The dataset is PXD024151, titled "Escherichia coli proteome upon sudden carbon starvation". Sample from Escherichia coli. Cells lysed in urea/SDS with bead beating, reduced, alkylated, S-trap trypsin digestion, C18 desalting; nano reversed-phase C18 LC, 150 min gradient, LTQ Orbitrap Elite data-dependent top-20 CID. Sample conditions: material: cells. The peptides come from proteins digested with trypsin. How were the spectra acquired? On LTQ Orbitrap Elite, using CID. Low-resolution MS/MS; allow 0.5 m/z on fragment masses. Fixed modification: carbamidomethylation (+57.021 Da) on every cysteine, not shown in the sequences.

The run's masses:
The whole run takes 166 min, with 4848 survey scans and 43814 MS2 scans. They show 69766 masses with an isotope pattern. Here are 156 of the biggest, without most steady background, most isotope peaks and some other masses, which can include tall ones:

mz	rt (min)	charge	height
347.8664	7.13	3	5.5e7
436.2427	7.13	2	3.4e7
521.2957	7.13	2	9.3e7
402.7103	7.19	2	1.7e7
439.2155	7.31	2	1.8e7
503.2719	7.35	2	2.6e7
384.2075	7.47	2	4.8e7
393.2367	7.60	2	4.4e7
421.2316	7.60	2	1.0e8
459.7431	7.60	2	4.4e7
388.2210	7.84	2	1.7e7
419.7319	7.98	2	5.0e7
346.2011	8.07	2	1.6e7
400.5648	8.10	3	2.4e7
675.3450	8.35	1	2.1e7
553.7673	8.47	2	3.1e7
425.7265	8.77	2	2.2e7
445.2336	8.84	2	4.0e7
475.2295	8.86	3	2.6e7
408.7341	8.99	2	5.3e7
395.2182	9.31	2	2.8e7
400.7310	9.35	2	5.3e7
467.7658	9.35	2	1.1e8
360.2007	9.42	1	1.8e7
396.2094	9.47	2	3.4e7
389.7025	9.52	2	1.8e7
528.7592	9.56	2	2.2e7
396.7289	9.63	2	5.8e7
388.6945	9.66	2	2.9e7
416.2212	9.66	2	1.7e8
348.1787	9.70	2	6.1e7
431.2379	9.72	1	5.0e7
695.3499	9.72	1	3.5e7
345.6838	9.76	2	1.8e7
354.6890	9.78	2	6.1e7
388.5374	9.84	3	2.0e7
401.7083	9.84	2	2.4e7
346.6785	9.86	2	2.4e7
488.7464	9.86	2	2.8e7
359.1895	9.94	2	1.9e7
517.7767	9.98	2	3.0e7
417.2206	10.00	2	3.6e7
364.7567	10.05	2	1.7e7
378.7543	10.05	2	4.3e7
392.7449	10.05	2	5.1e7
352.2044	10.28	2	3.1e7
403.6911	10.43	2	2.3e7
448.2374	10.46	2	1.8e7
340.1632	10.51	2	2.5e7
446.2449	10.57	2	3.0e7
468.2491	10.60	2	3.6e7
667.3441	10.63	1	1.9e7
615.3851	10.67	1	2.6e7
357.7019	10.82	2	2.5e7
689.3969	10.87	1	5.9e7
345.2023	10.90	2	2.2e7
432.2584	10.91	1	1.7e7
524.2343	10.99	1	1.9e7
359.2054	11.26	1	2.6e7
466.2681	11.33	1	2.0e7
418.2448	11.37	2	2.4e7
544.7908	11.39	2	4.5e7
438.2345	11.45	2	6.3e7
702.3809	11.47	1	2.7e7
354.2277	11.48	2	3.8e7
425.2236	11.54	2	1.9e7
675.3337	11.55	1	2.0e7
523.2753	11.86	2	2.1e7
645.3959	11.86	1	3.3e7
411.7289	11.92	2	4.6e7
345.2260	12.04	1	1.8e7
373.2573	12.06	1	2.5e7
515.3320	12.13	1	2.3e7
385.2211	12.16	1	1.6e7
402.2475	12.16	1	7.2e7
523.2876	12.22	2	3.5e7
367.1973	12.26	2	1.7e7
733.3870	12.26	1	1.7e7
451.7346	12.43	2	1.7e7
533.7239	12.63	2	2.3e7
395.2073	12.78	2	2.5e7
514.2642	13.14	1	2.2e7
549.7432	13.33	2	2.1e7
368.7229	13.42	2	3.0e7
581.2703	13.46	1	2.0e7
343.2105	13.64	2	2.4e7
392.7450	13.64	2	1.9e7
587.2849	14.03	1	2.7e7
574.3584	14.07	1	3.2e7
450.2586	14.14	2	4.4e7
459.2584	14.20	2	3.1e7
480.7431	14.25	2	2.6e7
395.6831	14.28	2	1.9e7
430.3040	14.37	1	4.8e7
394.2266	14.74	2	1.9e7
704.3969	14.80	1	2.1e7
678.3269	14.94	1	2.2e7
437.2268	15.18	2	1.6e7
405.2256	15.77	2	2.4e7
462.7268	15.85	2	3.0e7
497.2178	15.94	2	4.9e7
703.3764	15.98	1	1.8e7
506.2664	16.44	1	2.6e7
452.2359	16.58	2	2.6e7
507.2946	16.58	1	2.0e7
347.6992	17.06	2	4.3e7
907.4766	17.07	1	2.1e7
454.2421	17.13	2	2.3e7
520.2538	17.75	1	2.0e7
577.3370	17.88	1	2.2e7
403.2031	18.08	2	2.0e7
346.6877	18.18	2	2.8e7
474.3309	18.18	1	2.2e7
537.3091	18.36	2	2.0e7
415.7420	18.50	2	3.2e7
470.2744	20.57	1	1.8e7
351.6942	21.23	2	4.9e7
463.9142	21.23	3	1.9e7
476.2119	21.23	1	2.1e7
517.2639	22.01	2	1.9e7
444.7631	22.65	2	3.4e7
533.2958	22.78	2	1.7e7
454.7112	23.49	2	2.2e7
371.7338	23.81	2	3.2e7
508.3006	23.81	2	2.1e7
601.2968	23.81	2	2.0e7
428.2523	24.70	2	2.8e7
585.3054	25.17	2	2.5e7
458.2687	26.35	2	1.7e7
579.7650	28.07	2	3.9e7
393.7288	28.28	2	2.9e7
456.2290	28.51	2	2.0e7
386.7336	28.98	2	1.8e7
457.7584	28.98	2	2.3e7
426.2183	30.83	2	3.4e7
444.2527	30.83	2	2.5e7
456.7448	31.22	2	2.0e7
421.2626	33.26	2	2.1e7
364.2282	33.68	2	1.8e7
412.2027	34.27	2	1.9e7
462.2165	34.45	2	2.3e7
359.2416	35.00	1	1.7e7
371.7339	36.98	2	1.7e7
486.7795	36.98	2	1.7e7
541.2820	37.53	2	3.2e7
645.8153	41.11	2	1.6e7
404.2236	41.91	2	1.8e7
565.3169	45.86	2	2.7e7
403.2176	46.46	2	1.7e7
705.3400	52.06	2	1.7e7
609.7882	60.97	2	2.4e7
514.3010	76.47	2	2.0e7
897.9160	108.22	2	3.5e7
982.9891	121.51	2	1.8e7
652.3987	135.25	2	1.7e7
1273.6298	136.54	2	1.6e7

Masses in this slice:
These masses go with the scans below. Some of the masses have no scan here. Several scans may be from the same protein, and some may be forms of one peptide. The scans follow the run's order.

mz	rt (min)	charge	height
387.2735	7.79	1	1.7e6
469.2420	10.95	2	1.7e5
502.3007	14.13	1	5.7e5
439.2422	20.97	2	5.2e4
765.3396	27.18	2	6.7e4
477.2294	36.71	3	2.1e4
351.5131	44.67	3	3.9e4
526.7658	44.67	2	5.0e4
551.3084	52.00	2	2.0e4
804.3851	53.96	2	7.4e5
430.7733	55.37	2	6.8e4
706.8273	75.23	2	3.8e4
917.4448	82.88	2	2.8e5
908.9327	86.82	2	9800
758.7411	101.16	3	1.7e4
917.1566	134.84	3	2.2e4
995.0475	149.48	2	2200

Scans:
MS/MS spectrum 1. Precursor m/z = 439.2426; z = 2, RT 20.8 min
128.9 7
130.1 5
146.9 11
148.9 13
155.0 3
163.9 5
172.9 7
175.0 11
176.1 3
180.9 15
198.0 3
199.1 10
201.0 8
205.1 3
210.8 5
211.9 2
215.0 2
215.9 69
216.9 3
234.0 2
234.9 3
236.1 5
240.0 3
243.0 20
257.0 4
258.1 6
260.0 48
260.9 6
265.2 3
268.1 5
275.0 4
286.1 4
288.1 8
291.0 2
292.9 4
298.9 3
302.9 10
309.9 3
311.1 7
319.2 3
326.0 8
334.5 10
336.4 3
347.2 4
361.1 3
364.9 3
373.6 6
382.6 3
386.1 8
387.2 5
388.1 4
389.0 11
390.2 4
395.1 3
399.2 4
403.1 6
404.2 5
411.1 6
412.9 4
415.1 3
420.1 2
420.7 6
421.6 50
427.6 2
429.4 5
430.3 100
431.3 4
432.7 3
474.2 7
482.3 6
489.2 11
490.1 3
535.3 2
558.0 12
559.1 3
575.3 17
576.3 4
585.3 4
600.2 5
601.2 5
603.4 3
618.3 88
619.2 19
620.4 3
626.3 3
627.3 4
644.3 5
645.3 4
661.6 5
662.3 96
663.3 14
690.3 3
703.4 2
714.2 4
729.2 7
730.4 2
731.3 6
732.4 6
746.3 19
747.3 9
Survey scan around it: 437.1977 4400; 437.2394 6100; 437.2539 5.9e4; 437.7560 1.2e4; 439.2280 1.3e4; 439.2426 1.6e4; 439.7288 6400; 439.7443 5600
Best match: SQSTSVLR (99%)
From: tRNA1(Val) (adenine(37)-N6)-methyltransferase (yfiC, Q8XA22)
Explained peaks: 430.3 parent-H2O 2+; 662.3 y6; 215.9 b2; 575.3 y5; 663.3 y6 isotope; 175.0 y1; 302.9 b3; 288.1 y2; 644.3 y6-H2O; 576.3 y5 isotope; 275.0 a3; 198.0 b2-H2O

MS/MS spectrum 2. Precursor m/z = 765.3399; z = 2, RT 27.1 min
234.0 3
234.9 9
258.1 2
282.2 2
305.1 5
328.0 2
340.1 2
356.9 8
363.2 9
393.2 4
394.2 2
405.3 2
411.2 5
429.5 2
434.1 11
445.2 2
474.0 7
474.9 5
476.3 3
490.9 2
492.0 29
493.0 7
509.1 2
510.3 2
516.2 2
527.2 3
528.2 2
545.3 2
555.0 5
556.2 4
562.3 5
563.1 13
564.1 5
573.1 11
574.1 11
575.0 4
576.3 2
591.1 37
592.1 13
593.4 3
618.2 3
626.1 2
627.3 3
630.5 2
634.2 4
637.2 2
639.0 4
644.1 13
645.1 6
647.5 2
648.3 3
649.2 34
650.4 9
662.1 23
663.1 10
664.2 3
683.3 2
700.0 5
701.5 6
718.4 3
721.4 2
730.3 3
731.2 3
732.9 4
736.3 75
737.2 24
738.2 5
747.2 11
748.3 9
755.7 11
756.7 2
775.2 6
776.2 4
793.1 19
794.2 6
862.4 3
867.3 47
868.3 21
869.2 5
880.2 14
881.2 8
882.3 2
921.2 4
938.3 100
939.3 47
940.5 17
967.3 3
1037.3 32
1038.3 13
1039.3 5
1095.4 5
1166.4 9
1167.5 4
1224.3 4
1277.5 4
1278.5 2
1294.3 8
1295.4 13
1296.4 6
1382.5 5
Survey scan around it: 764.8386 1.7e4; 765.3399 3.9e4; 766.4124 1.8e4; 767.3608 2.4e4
Best match: none found

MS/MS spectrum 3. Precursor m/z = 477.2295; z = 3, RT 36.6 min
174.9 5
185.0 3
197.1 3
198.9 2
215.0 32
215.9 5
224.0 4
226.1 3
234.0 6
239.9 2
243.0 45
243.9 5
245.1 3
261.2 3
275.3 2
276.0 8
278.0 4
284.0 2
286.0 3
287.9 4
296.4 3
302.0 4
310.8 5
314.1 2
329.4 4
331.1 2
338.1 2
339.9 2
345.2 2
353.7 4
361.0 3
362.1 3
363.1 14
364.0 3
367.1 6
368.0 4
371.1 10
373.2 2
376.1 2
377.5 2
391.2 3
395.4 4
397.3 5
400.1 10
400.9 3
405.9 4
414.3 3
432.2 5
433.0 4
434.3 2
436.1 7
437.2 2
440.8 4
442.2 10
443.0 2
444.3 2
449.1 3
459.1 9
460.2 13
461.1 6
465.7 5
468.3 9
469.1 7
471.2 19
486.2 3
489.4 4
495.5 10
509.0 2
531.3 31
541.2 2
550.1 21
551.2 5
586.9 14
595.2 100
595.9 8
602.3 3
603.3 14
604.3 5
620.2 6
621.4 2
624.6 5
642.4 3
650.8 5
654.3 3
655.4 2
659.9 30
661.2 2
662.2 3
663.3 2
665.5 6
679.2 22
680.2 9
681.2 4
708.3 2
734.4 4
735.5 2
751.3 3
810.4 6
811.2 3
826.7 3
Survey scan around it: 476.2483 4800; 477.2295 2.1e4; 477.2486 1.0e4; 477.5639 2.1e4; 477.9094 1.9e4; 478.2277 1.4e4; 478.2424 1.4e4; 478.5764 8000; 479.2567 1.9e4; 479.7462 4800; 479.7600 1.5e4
Best match: QIHQLMENCTR (99%)
From: DNA polymerase I (polA, P00582)
Explained peaks: 595.2 y9 2+; 679.2 y5; 550.1 y4; 471.2 parent-H2O 3+; 603.3 b5-NH3; 680.2 y5 isotope; 276.0 y2; 436.1 y3; 620.2 b5; 551.2 y4 isotope; 604.3 b5-NH3 isotope; 751.3 b6; 437.2 y3 isotope; 621.4 b5 isotope

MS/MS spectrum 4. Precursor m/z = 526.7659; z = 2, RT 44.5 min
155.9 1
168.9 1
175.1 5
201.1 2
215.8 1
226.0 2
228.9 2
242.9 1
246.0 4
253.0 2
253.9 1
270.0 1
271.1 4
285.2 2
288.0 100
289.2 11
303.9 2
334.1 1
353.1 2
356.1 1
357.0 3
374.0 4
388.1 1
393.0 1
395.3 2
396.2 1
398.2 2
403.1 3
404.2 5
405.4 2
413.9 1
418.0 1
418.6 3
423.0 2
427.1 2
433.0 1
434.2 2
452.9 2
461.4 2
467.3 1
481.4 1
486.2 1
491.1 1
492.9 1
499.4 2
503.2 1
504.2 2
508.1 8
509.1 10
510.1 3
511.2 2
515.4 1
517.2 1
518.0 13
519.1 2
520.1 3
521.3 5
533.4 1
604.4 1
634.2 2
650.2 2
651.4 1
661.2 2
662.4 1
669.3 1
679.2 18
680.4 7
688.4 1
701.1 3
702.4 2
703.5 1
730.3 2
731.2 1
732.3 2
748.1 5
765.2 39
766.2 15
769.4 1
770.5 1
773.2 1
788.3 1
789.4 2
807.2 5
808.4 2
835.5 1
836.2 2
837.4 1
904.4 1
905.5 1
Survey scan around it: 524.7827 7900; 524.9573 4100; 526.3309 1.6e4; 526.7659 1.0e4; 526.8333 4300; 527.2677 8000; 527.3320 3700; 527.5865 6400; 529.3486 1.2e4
Best match: MNKFEDIR (99%)
From: Phosphoglycolate phosphatase (gph, P32662)
Explained peaks: 288.0 y2; 765.2 b6; 679.2 y5; 766.2 b6 isotope; 680.4 y5 isotope; 175.1 y1; 748.1 b6-NH3; 521.3 b4; 807.2 y6; 404.2 y6 2+; 246.0 b2; 374.0 b3; 271.1 y2-NH3; 403.1 y3; 357.0 b3-NH3; 504.2 b4-NH3; 789.4 y6-H2O

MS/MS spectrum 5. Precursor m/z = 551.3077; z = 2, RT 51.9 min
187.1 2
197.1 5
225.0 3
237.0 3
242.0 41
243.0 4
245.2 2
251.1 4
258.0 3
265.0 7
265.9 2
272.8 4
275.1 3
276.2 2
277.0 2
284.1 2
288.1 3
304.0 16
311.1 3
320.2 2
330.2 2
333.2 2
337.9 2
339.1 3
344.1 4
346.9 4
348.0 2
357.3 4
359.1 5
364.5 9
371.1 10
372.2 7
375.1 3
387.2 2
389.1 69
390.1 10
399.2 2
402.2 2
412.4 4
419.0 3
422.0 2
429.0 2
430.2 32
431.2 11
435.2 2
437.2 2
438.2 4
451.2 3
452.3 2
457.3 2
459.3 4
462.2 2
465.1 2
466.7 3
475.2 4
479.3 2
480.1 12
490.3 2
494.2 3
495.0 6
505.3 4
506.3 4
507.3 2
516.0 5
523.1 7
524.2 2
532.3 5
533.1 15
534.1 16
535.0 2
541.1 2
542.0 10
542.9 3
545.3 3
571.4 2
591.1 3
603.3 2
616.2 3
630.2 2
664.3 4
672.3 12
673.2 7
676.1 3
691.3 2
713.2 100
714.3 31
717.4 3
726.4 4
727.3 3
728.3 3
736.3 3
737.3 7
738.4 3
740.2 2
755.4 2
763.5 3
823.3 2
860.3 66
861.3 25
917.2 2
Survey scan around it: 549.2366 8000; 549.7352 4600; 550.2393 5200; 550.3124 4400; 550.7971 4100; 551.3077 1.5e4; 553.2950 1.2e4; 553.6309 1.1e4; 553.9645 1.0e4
Best match: LKFPADAPSR (99%)
From: Ribosomal RNA large subunit methyltransferase M (rlmM, P0ADR7)
Explained peaks: 713.2 y7; 389.1 b3; 860.3 y8; 242.0 b2; 430.2 y4; 714.3 y7 isotope; 861.3 y8 isotope; 672.3 b6; 431.2 y4 isotope; 542.0 parent-H2O 2+; 390.1 b3 isotope; 371.1 b3-H2O; 359.1 y3; 225.0 b2-NH3; 616.2 y6

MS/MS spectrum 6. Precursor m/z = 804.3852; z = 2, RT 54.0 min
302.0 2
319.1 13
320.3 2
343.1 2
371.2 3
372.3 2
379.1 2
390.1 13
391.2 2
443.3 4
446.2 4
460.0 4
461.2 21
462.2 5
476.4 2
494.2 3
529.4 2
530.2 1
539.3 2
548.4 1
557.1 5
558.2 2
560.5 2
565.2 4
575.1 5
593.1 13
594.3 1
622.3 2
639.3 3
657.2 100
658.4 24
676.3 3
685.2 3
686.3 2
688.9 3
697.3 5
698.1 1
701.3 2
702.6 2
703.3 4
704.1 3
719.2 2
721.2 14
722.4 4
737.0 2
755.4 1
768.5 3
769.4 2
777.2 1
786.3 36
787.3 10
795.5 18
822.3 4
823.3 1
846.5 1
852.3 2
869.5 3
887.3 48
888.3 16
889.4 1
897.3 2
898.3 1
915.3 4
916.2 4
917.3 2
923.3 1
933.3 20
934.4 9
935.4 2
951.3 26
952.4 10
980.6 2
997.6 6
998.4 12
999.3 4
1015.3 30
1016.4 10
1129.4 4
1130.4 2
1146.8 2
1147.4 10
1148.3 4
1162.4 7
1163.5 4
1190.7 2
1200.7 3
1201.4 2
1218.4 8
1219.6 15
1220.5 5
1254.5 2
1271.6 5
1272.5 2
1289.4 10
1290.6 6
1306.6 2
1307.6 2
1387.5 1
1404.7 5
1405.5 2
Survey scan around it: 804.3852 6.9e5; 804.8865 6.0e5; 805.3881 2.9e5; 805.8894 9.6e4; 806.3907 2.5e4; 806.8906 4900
Best match: VDSSGFQTEPVAADGK (99%)
From: Outer membrane protein assembly factor BamB (bamB, P77774)
Explained peaks: 657.2 y7; 887.3 y9; 786.3 y8; 1015.3 y10; 951.3 b9; 658.4 y7 isotope; 461.2 y5; 933.3 b9-H2O; 795.5 parent-H2O 2+; 888.3 y9 isotope; 1219.6 y12; 721.2 b7; 593.1 b6; 319.1 y3; 390.1 y4; 998.4 y10-NH3; 952.4 b9 isotope; 787.3 y8 isotope; 1289.4 b13; 1016.4 y10 isotope; 1147.4 b11; 934.4 b9-H2O isotope; 1218.4 b12; 1162.4 y11; 575.1 b6-H2O; 1220.5 y12 isotope; 462.2 y5 isotope; 1271.6 b13-H2O; 697.3 y14 2+; 822.3 b8; 722.4 b7 isotope; 1163.5 y11 isotope; 703.3 b7-H2O; 999.3 y10-NH3 isotope; 565.2 a6; 1129.4 b11-H2O; 446.2 b5; 1148.3 b11 isotope; 639.3 y7-H2O; 1306.6 y13; 1307.6 y13 isotope; 391.2 y4 isotope; 823.3 b8 isotope; 594.3 b6 isotope

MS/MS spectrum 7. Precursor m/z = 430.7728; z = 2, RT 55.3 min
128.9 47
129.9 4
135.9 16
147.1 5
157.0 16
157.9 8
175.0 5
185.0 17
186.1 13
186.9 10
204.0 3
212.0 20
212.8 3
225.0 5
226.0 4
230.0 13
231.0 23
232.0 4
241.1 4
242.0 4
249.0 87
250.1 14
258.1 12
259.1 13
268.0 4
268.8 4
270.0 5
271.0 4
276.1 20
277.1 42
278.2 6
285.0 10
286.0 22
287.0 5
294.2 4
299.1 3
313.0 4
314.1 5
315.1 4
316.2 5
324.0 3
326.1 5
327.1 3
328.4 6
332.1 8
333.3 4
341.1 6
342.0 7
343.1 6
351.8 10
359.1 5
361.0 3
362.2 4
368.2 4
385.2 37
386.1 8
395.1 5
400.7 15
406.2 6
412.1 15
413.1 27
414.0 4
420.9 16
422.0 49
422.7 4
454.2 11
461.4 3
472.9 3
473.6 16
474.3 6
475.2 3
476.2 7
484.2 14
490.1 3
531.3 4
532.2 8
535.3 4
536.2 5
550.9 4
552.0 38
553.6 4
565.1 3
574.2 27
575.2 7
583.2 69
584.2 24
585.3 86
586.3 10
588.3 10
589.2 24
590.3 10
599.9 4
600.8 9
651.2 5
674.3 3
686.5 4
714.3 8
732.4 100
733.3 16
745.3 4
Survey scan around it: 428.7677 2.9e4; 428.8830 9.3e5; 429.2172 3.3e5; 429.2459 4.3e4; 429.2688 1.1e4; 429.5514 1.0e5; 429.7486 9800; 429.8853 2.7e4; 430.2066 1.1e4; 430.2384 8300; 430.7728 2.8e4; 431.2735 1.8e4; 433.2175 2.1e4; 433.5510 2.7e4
Best match: KFTVPLR (99%)
From: Ribosomal RNA large subunit methyltransferase M (rlmM, P0ADR7)
Explained peaks: 732.4 y6; 585.3 y5; 422.0 parent-H2O 2+; 385.2 y3; 276.1 b2; 733.3 y6 isotope; 157.0 y1-H2O; 484.2 y4; 259.1 b2-NH3; 258.1 b2-H2O; 586.3 y5 isotope; 386.1 y3 isotope; 714.3 y6-H2O; 476.2 b4; 175.0 y1; 359.1 b3-H2O

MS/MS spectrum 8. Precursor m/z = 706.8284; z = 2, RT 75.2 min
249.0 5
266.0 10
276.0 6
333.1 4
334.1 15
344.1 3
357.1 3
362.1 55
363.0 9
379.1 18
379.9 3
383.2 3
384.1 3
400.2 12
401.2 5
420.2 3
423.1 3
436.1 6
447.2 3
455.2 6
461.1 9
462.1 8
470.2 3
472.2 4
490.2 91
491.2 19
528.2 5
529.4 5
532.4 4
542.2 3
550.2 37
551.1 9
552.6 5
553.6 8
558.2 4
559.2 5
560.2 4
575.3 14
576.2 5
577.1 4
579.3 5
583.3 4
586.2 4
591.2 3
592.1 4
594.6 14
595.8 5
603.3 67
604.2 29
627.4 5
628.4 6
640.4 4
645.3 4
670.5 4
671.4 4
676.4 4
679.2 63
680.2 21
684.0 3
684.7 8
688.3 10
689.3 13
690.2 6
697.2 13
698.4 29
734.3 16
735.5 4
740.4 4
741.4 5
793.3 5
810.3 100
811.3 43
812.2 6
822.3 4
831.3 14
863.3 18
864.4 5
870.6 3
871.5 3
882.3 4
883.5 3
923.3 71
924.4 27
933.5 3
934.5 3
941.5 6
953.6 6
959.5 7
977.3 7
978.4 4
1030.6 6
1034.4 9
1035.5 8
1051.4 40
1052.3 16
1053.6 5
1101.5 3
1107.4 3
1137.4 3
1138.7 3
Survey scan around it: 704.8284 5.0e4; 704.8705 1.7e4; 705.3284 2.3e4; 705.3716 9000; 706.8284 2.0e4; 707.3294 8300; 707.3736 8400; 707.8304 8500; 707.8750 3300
Relative to scan 3, this peptide measures about 17.02 Da lighter. Recurring here: that scan's y3, y4 and y5. Moved by the same mass: that scan's b5 to 603.3, b6 to 734.3.
Best match: (-17.03)-QIHQLMENCTR (99%)
From: DNA polymerase I (polA, P00582)
Explained peaks: 810.3 y6; 490.2 b4; 923.3 y7; 603.3 b5; 679.2 y5; 362.1 b3; 811.3 y6 isotope; 1051.4 y8; 550.2 y4; 604.2 b5 isotope; 924.4 y7 isotope; 680.2 y5 isotope; 491.2 b4 isotope; 863.3 b7; 734.3 b6; 1052.3 y8 isotope; 334.1 a3; 575.3 a5; 594.6 y9 2+; 1034.4 y8-NH3; 551.1 y4 isotope; 363.0 b3 isotope; 1035.5 y8-NH3 isotope; 977.3 b8; 436.1 y3; 864.4 b7 isotope; 472.2 b4-H2O; 735.5 b6 isotope; 978.4 b8 isotope; 344.1 b3-H2O; 1137.4 b9

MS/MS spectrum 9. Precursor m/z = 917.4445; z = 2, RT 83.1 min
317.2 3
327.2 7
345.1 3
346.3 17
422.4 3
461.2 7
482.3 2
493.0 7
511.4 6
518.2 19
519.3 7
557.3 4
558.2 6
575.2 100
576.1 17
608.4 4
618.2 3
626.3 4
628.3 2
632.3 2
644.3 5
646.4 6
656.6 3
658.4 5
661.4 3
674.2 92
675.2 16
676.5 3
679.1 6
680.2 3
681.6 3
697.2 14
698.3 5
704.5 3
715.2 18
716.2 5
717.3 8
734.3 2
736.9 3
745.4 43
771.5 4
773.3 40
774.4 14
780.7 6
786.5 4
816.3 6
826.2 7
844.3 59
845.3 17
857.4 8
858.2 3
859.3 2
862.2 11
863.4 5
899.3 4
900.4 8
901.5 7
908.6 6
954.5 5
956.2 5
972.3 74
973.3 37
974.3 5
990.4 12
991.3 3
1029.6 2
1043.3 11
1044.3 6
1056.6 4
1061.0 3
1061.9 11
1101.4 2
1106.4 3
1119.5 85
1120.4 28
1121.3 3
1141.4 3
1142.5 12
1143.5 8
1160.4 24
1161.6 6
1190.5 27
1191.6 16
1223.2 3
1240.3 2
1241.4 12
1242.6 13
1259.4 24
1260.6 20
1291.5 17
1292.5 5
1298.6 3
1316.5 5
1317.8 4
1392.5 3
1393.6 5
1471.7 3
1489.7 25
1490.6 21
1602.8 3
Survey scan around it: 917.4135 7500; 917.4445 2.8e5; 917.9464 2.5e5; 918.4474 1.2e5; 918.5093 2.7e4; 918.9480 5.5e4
Best match: GESAPTTAFGAAVVGGDNGR (99%)
From: Outer membrane protein assembly factor BamB (bamB, P77774)
Explained peaks: 575.2 y6; 674.2 y7; 1119.5 y12; 972.3 y11; 844.3 y9; 745.4 y16 2+; 773.3 y8; 973.3 y11 isotope; 1120.4 y12 isotope; 1190.5 y13; 1489.7 y16; 1160.4 b13; 1490.6 y16 isotope; 518.2 y5; 715.2 b8; 1291.5 y14; 845.3 y9 isotope; 576.1 y6 isotope; 346.3 y3; 1191.6 y13 isotope; 675.2 y7 isotope; 697.2 b8-H2O; 774.4 y8 isotope; 1142.5 b13-H2O; 990.4 b11; 1043.3 b12-H2O; 862.2 b9; 1143.5 b13-H2O isotope; 519.3 y5 isotope; 461.2 y4; 558.2 y6-NH3; 1044.3 b12-H2O isotope; 716.2 b8 isotope; 1292.5 y14 isotope; 1316.5 b15; 698.3 b8-H2O isotope; 644.3 b7; 626.3 b7-H2O; 345.1 b4; 1298.6 b15-H2O; 991.3 b11 isotope; 1471.7 y16-H2O; 1101.4 y12-H2O

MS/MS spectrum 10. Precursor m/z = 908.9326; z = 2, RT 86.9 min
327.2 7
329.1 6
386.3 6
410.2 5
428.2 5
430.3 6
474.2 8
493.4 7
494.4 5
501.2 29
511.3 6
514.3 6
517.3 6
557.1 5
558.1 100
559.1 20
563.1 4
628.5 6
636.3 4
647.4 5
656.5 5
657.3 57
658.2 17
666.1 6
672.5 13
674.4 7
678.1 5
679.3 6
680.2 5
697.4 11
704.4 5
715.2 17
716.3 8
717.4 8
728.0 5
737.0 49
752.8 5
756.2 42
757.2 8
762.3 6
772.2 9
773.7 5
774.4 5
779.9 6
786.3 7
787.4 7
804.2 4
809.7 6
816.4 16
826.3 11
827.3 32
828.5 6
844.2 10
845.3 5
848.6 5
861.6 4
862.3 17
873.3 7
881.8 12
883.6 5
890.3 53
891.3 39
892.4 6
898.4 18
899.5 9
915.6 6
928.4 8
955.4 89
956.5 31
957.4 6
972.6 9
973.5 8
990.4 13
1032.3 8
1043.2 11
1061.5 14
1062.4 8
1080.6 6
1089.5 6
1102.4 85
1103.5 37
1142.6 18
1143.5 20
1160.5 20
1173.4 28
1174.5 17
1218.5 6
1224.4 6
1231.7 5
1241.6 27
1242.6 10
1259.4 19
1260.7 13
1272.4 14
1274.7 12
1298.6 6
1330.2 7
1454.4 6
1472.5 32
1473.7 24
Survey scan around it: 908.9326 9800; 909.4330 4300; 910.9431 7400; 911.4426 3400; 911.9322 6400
Best match: no confident match

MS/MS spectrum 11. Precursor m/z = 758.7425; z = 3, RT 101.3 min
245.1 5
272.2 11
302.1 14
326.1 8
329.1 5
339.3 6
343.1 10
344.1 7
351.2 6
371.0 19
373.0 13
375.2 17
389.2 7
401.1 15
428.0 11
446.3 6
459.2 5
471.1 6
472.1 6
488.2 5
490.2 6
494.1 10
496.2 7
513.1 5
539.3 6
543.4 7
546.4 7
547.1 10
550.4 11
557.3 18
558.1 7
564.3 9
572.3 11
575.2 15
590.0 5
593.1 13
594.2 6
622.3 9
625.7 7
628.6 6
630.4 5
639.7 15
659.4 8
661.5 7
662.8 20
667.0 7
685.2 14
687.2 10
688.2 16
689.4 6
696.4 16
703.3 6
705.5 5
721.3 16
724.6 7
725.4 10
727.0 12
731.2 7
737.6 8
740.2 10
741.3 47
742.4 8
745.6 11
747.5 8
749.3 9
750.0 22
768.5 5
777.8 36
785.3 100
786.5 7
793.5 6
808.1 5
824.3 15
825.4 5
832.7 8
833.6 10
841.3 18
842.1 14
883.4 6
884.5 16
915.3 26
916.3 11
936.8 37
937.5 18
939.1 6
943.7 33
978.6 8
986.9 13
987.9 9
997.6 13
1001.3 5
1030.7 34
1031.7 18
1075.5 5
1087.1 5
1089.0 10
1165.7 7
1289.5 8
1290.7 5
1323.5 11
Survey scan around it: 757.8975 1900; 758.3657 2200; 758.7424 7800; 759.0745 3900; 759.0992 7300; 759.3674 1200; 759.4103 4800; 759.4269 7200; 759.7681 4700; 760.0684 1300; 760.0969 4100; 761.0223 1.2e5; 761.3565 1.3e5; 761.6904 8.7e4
Against scan 6, this peptide measures about 666.45 Da heavier. Recurring here: that scan's b5, b6, b7 and b13. Shifted by that mass, divided by the ion's charge: that scan's y14 2+ to 1030.7 (y20 2+ here).
Best match: VDSSGFQTEPVAADGKLLIQAK (99%)
From: Outer membrane protein assembly factor BamB (bamB, P77774)
Explained peaks: 777.8 y15 2+; 1030.7 y20 2+; 943.7 y18 2+; 915.3 y17 2+; 662.8 y13 2+; 721.3 b7; 575.2 b6-H2O; 302.1 b3; 593.1 b6; 727.0 y14 2+; 572.3 y5; 564.3 y11 2+; 1289.5 b13; 389.2 b4; 446.3 b5; 594.2 b6 isotope; 459.2 y4

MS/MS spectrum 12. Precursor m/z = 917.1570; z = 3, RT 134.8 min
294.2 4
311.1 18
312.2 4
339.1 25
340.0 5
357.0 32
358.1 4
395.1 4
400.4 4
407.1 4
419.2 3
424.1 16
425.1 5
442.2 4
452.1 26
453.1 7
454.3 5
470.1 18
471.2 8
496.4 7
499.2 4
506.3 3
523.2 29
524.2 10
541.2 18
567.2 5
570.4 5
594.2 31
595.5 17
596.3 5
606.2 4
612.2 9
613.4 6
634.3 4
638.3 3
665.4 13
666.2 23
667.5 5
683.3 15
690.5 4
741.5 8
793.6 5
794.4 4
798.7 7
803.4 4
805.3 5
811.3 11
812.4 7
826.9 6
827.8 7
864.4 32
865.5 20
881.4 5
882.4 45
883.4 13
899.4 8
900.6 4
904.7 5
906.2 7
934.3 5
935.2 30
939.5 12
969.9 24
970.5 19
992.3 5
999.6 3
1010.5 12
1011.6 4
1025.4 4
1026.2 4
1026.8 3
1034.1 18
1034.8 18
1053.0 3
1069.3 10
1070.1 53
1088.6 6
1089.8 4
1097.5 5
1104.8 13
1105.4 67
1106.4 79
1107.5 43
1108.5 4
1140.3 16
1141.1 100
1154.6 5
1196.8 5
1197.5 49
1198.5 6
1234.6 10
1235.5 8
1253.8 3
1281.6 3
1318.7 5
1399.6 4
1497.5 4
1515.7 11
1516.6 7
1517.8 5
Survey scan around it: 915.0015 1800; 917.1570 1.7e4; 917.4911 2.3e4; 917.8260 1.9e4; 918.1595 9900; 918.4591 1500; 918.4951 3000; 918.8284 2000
Best match: ENIIAAAQAGASGYVVKPFTAATLEEK (99%)
From: Chemotaxis protein CheY (cheY, P0AE68)
Explained peaks: 1106.4 y10; 1105.4 y22 2+; 1197.5 y24 2+; 882.4 b9; 1107.5 y10 isotope; 357.0 b3; 864.4 b9-H2O; 594.2 b6-H2O; 523.2 b5-H2O; 452.1 b4-H2O; 339.1 b3-H2O; 969.9 y19 2+; 666.2 b7-NH3; 865.5 b9-H2O isotope; 1034.1 y20 2+; 470.1 b4; 541.2 b5; 1140.3 y23 2+; 683.3 b7; 883.4 b9 isotope; 1010.5 b11; 939.5 b10; 811.3 b8; 1515.7 b16; 1234.6 y11; 1069.3 y21 2+; 612.2 b6; 1235.5 y11 isotope; 1516.6 b16 isotope; 812.4 b8 isotope; 826.9 y15 2+; 1088.6 y10-H2O; 934.3 y18 2+; 1154.6 b13; 1097.5 b12; 1011.6 b11 isotope; 1399.6 b15-NH3; 358.1 b3 isotope; 1253.8 y25 2+

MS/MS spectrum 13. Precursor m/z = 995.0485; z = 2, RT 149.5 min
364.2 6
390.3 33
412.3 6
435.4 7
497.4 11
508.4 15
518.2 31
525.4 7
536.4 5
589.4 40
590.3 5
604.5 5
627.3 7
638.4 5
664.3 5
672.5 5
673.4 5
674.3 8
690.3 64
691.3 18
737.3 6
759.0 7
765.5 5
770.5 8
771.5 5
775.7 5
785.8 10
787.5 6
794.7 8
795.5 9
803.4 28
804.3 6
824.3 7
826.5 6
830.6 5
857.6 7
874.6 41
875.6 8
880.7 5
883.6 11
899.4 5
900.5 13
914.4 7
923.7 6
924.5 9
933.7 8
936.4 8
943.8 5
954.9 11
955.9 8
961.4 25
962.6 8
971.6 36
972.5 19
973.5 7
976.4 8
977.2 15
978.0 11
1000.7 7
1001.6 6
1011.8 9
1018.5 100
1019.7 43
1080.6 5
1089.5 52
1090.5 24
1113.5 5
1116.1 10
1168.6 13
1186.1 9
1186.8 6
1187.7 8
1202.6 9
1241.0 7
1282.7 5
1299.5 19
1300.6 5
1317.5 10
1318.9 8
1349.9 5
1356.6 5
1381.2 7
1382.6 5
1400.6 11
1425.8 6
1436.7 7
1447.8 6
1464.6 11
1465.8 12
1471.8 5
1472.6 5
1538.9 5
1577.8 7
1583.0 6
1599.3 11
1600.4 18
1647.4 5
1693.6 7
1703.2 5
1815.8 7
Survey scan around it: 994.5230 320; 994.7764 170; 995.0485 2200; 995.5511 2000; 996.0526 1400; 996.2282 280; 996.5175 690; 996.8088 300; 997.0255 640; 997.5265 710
Best match: ALLNIFDIAGSALTAQSQR (99%)
From: Flagellar basal-body rod protein FlgC (flgC, P0ABX4)
Explained peaks: 1018.5 y10; 690.3 y6; 1089.5 y11; 1019.7 y10 isotope; 874.6 y8; 589.4 y5; 971.6 b9; 390.3 y3; 518.2 y4; 803.4 y7; 961.4 y9; 1090.5 y11 isotope; 972.5 b9 isotope; 1299.5 b13 or y13-H2O; 691.3 y6 isotope; 508.4 b5-NH3; 1168.6 b12-H2O; 900.5 b8; 883.6 b8-NH3; 1464.6 y14; 497.4 a5; 1400.6 b14; 1317.5 y13; 1202.6 y12; 962.6 y9 isotope; 770.5 b7-NH3; 875.6 y8 isotope; 1577.8 y15; 525.4 b5; 412.3 b4; 1186.8 b12; 804.3 y7 isotope; 787.5 b7; 1282.7 b13-NH3; 771.5 b7-NH3 isotope; 1471.8 b15; 1472.6 b15 isotope; 590.3 y5 isotope; 1382.6 b14-H2O

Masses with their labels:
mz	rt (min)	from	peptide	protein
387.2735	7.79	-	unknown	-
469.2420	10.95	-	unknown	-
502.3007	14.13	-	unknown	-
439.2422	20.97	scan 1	SQSTSVLR	yfiC
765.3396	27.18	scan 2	unknown	-
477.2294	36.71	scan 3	QIHQLMENCTR	polA
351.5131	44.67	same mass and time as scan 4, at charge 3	MNKFEDIR	gph
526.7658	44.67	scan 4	MNKFEDIR	gph
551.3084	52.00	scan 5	LKFPADAPSR	rlmM
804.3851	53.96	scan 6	VDSSGFQTEPVAADGK	bamB
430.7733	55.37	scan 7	KFTVPLR	rlmM
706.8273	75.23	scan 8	(-17.03)-QIHQLMENCTR	polA
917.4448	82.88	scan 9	GESAPTTAFGAAVVGGDNGR	bamB
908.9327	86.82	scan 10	unknown	-
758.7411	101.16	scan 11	VDSSGFQTEPVAADGKLLIQAK	bamB
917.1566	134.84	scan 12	ENIIAAAQAGASGYVVKPFTAATLEEK	cheY
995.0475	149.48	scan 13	ALLNIFDIAGSALTAQSQR	flgC

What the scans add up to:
- Scans 5 and 7: 2 peptides of Ribosomal RNA large subunit methyltransferase M (rlmM, P0ADR7). These scans cover residues 122-128 and 178-187 of its 366 residues.
- Scans 6, 9 and 11: 3 peptides of Outer membrane protein assembly factor BamB (bamB, P77774). These scans cover residues 196-215 and 362-383 of its 392 residues.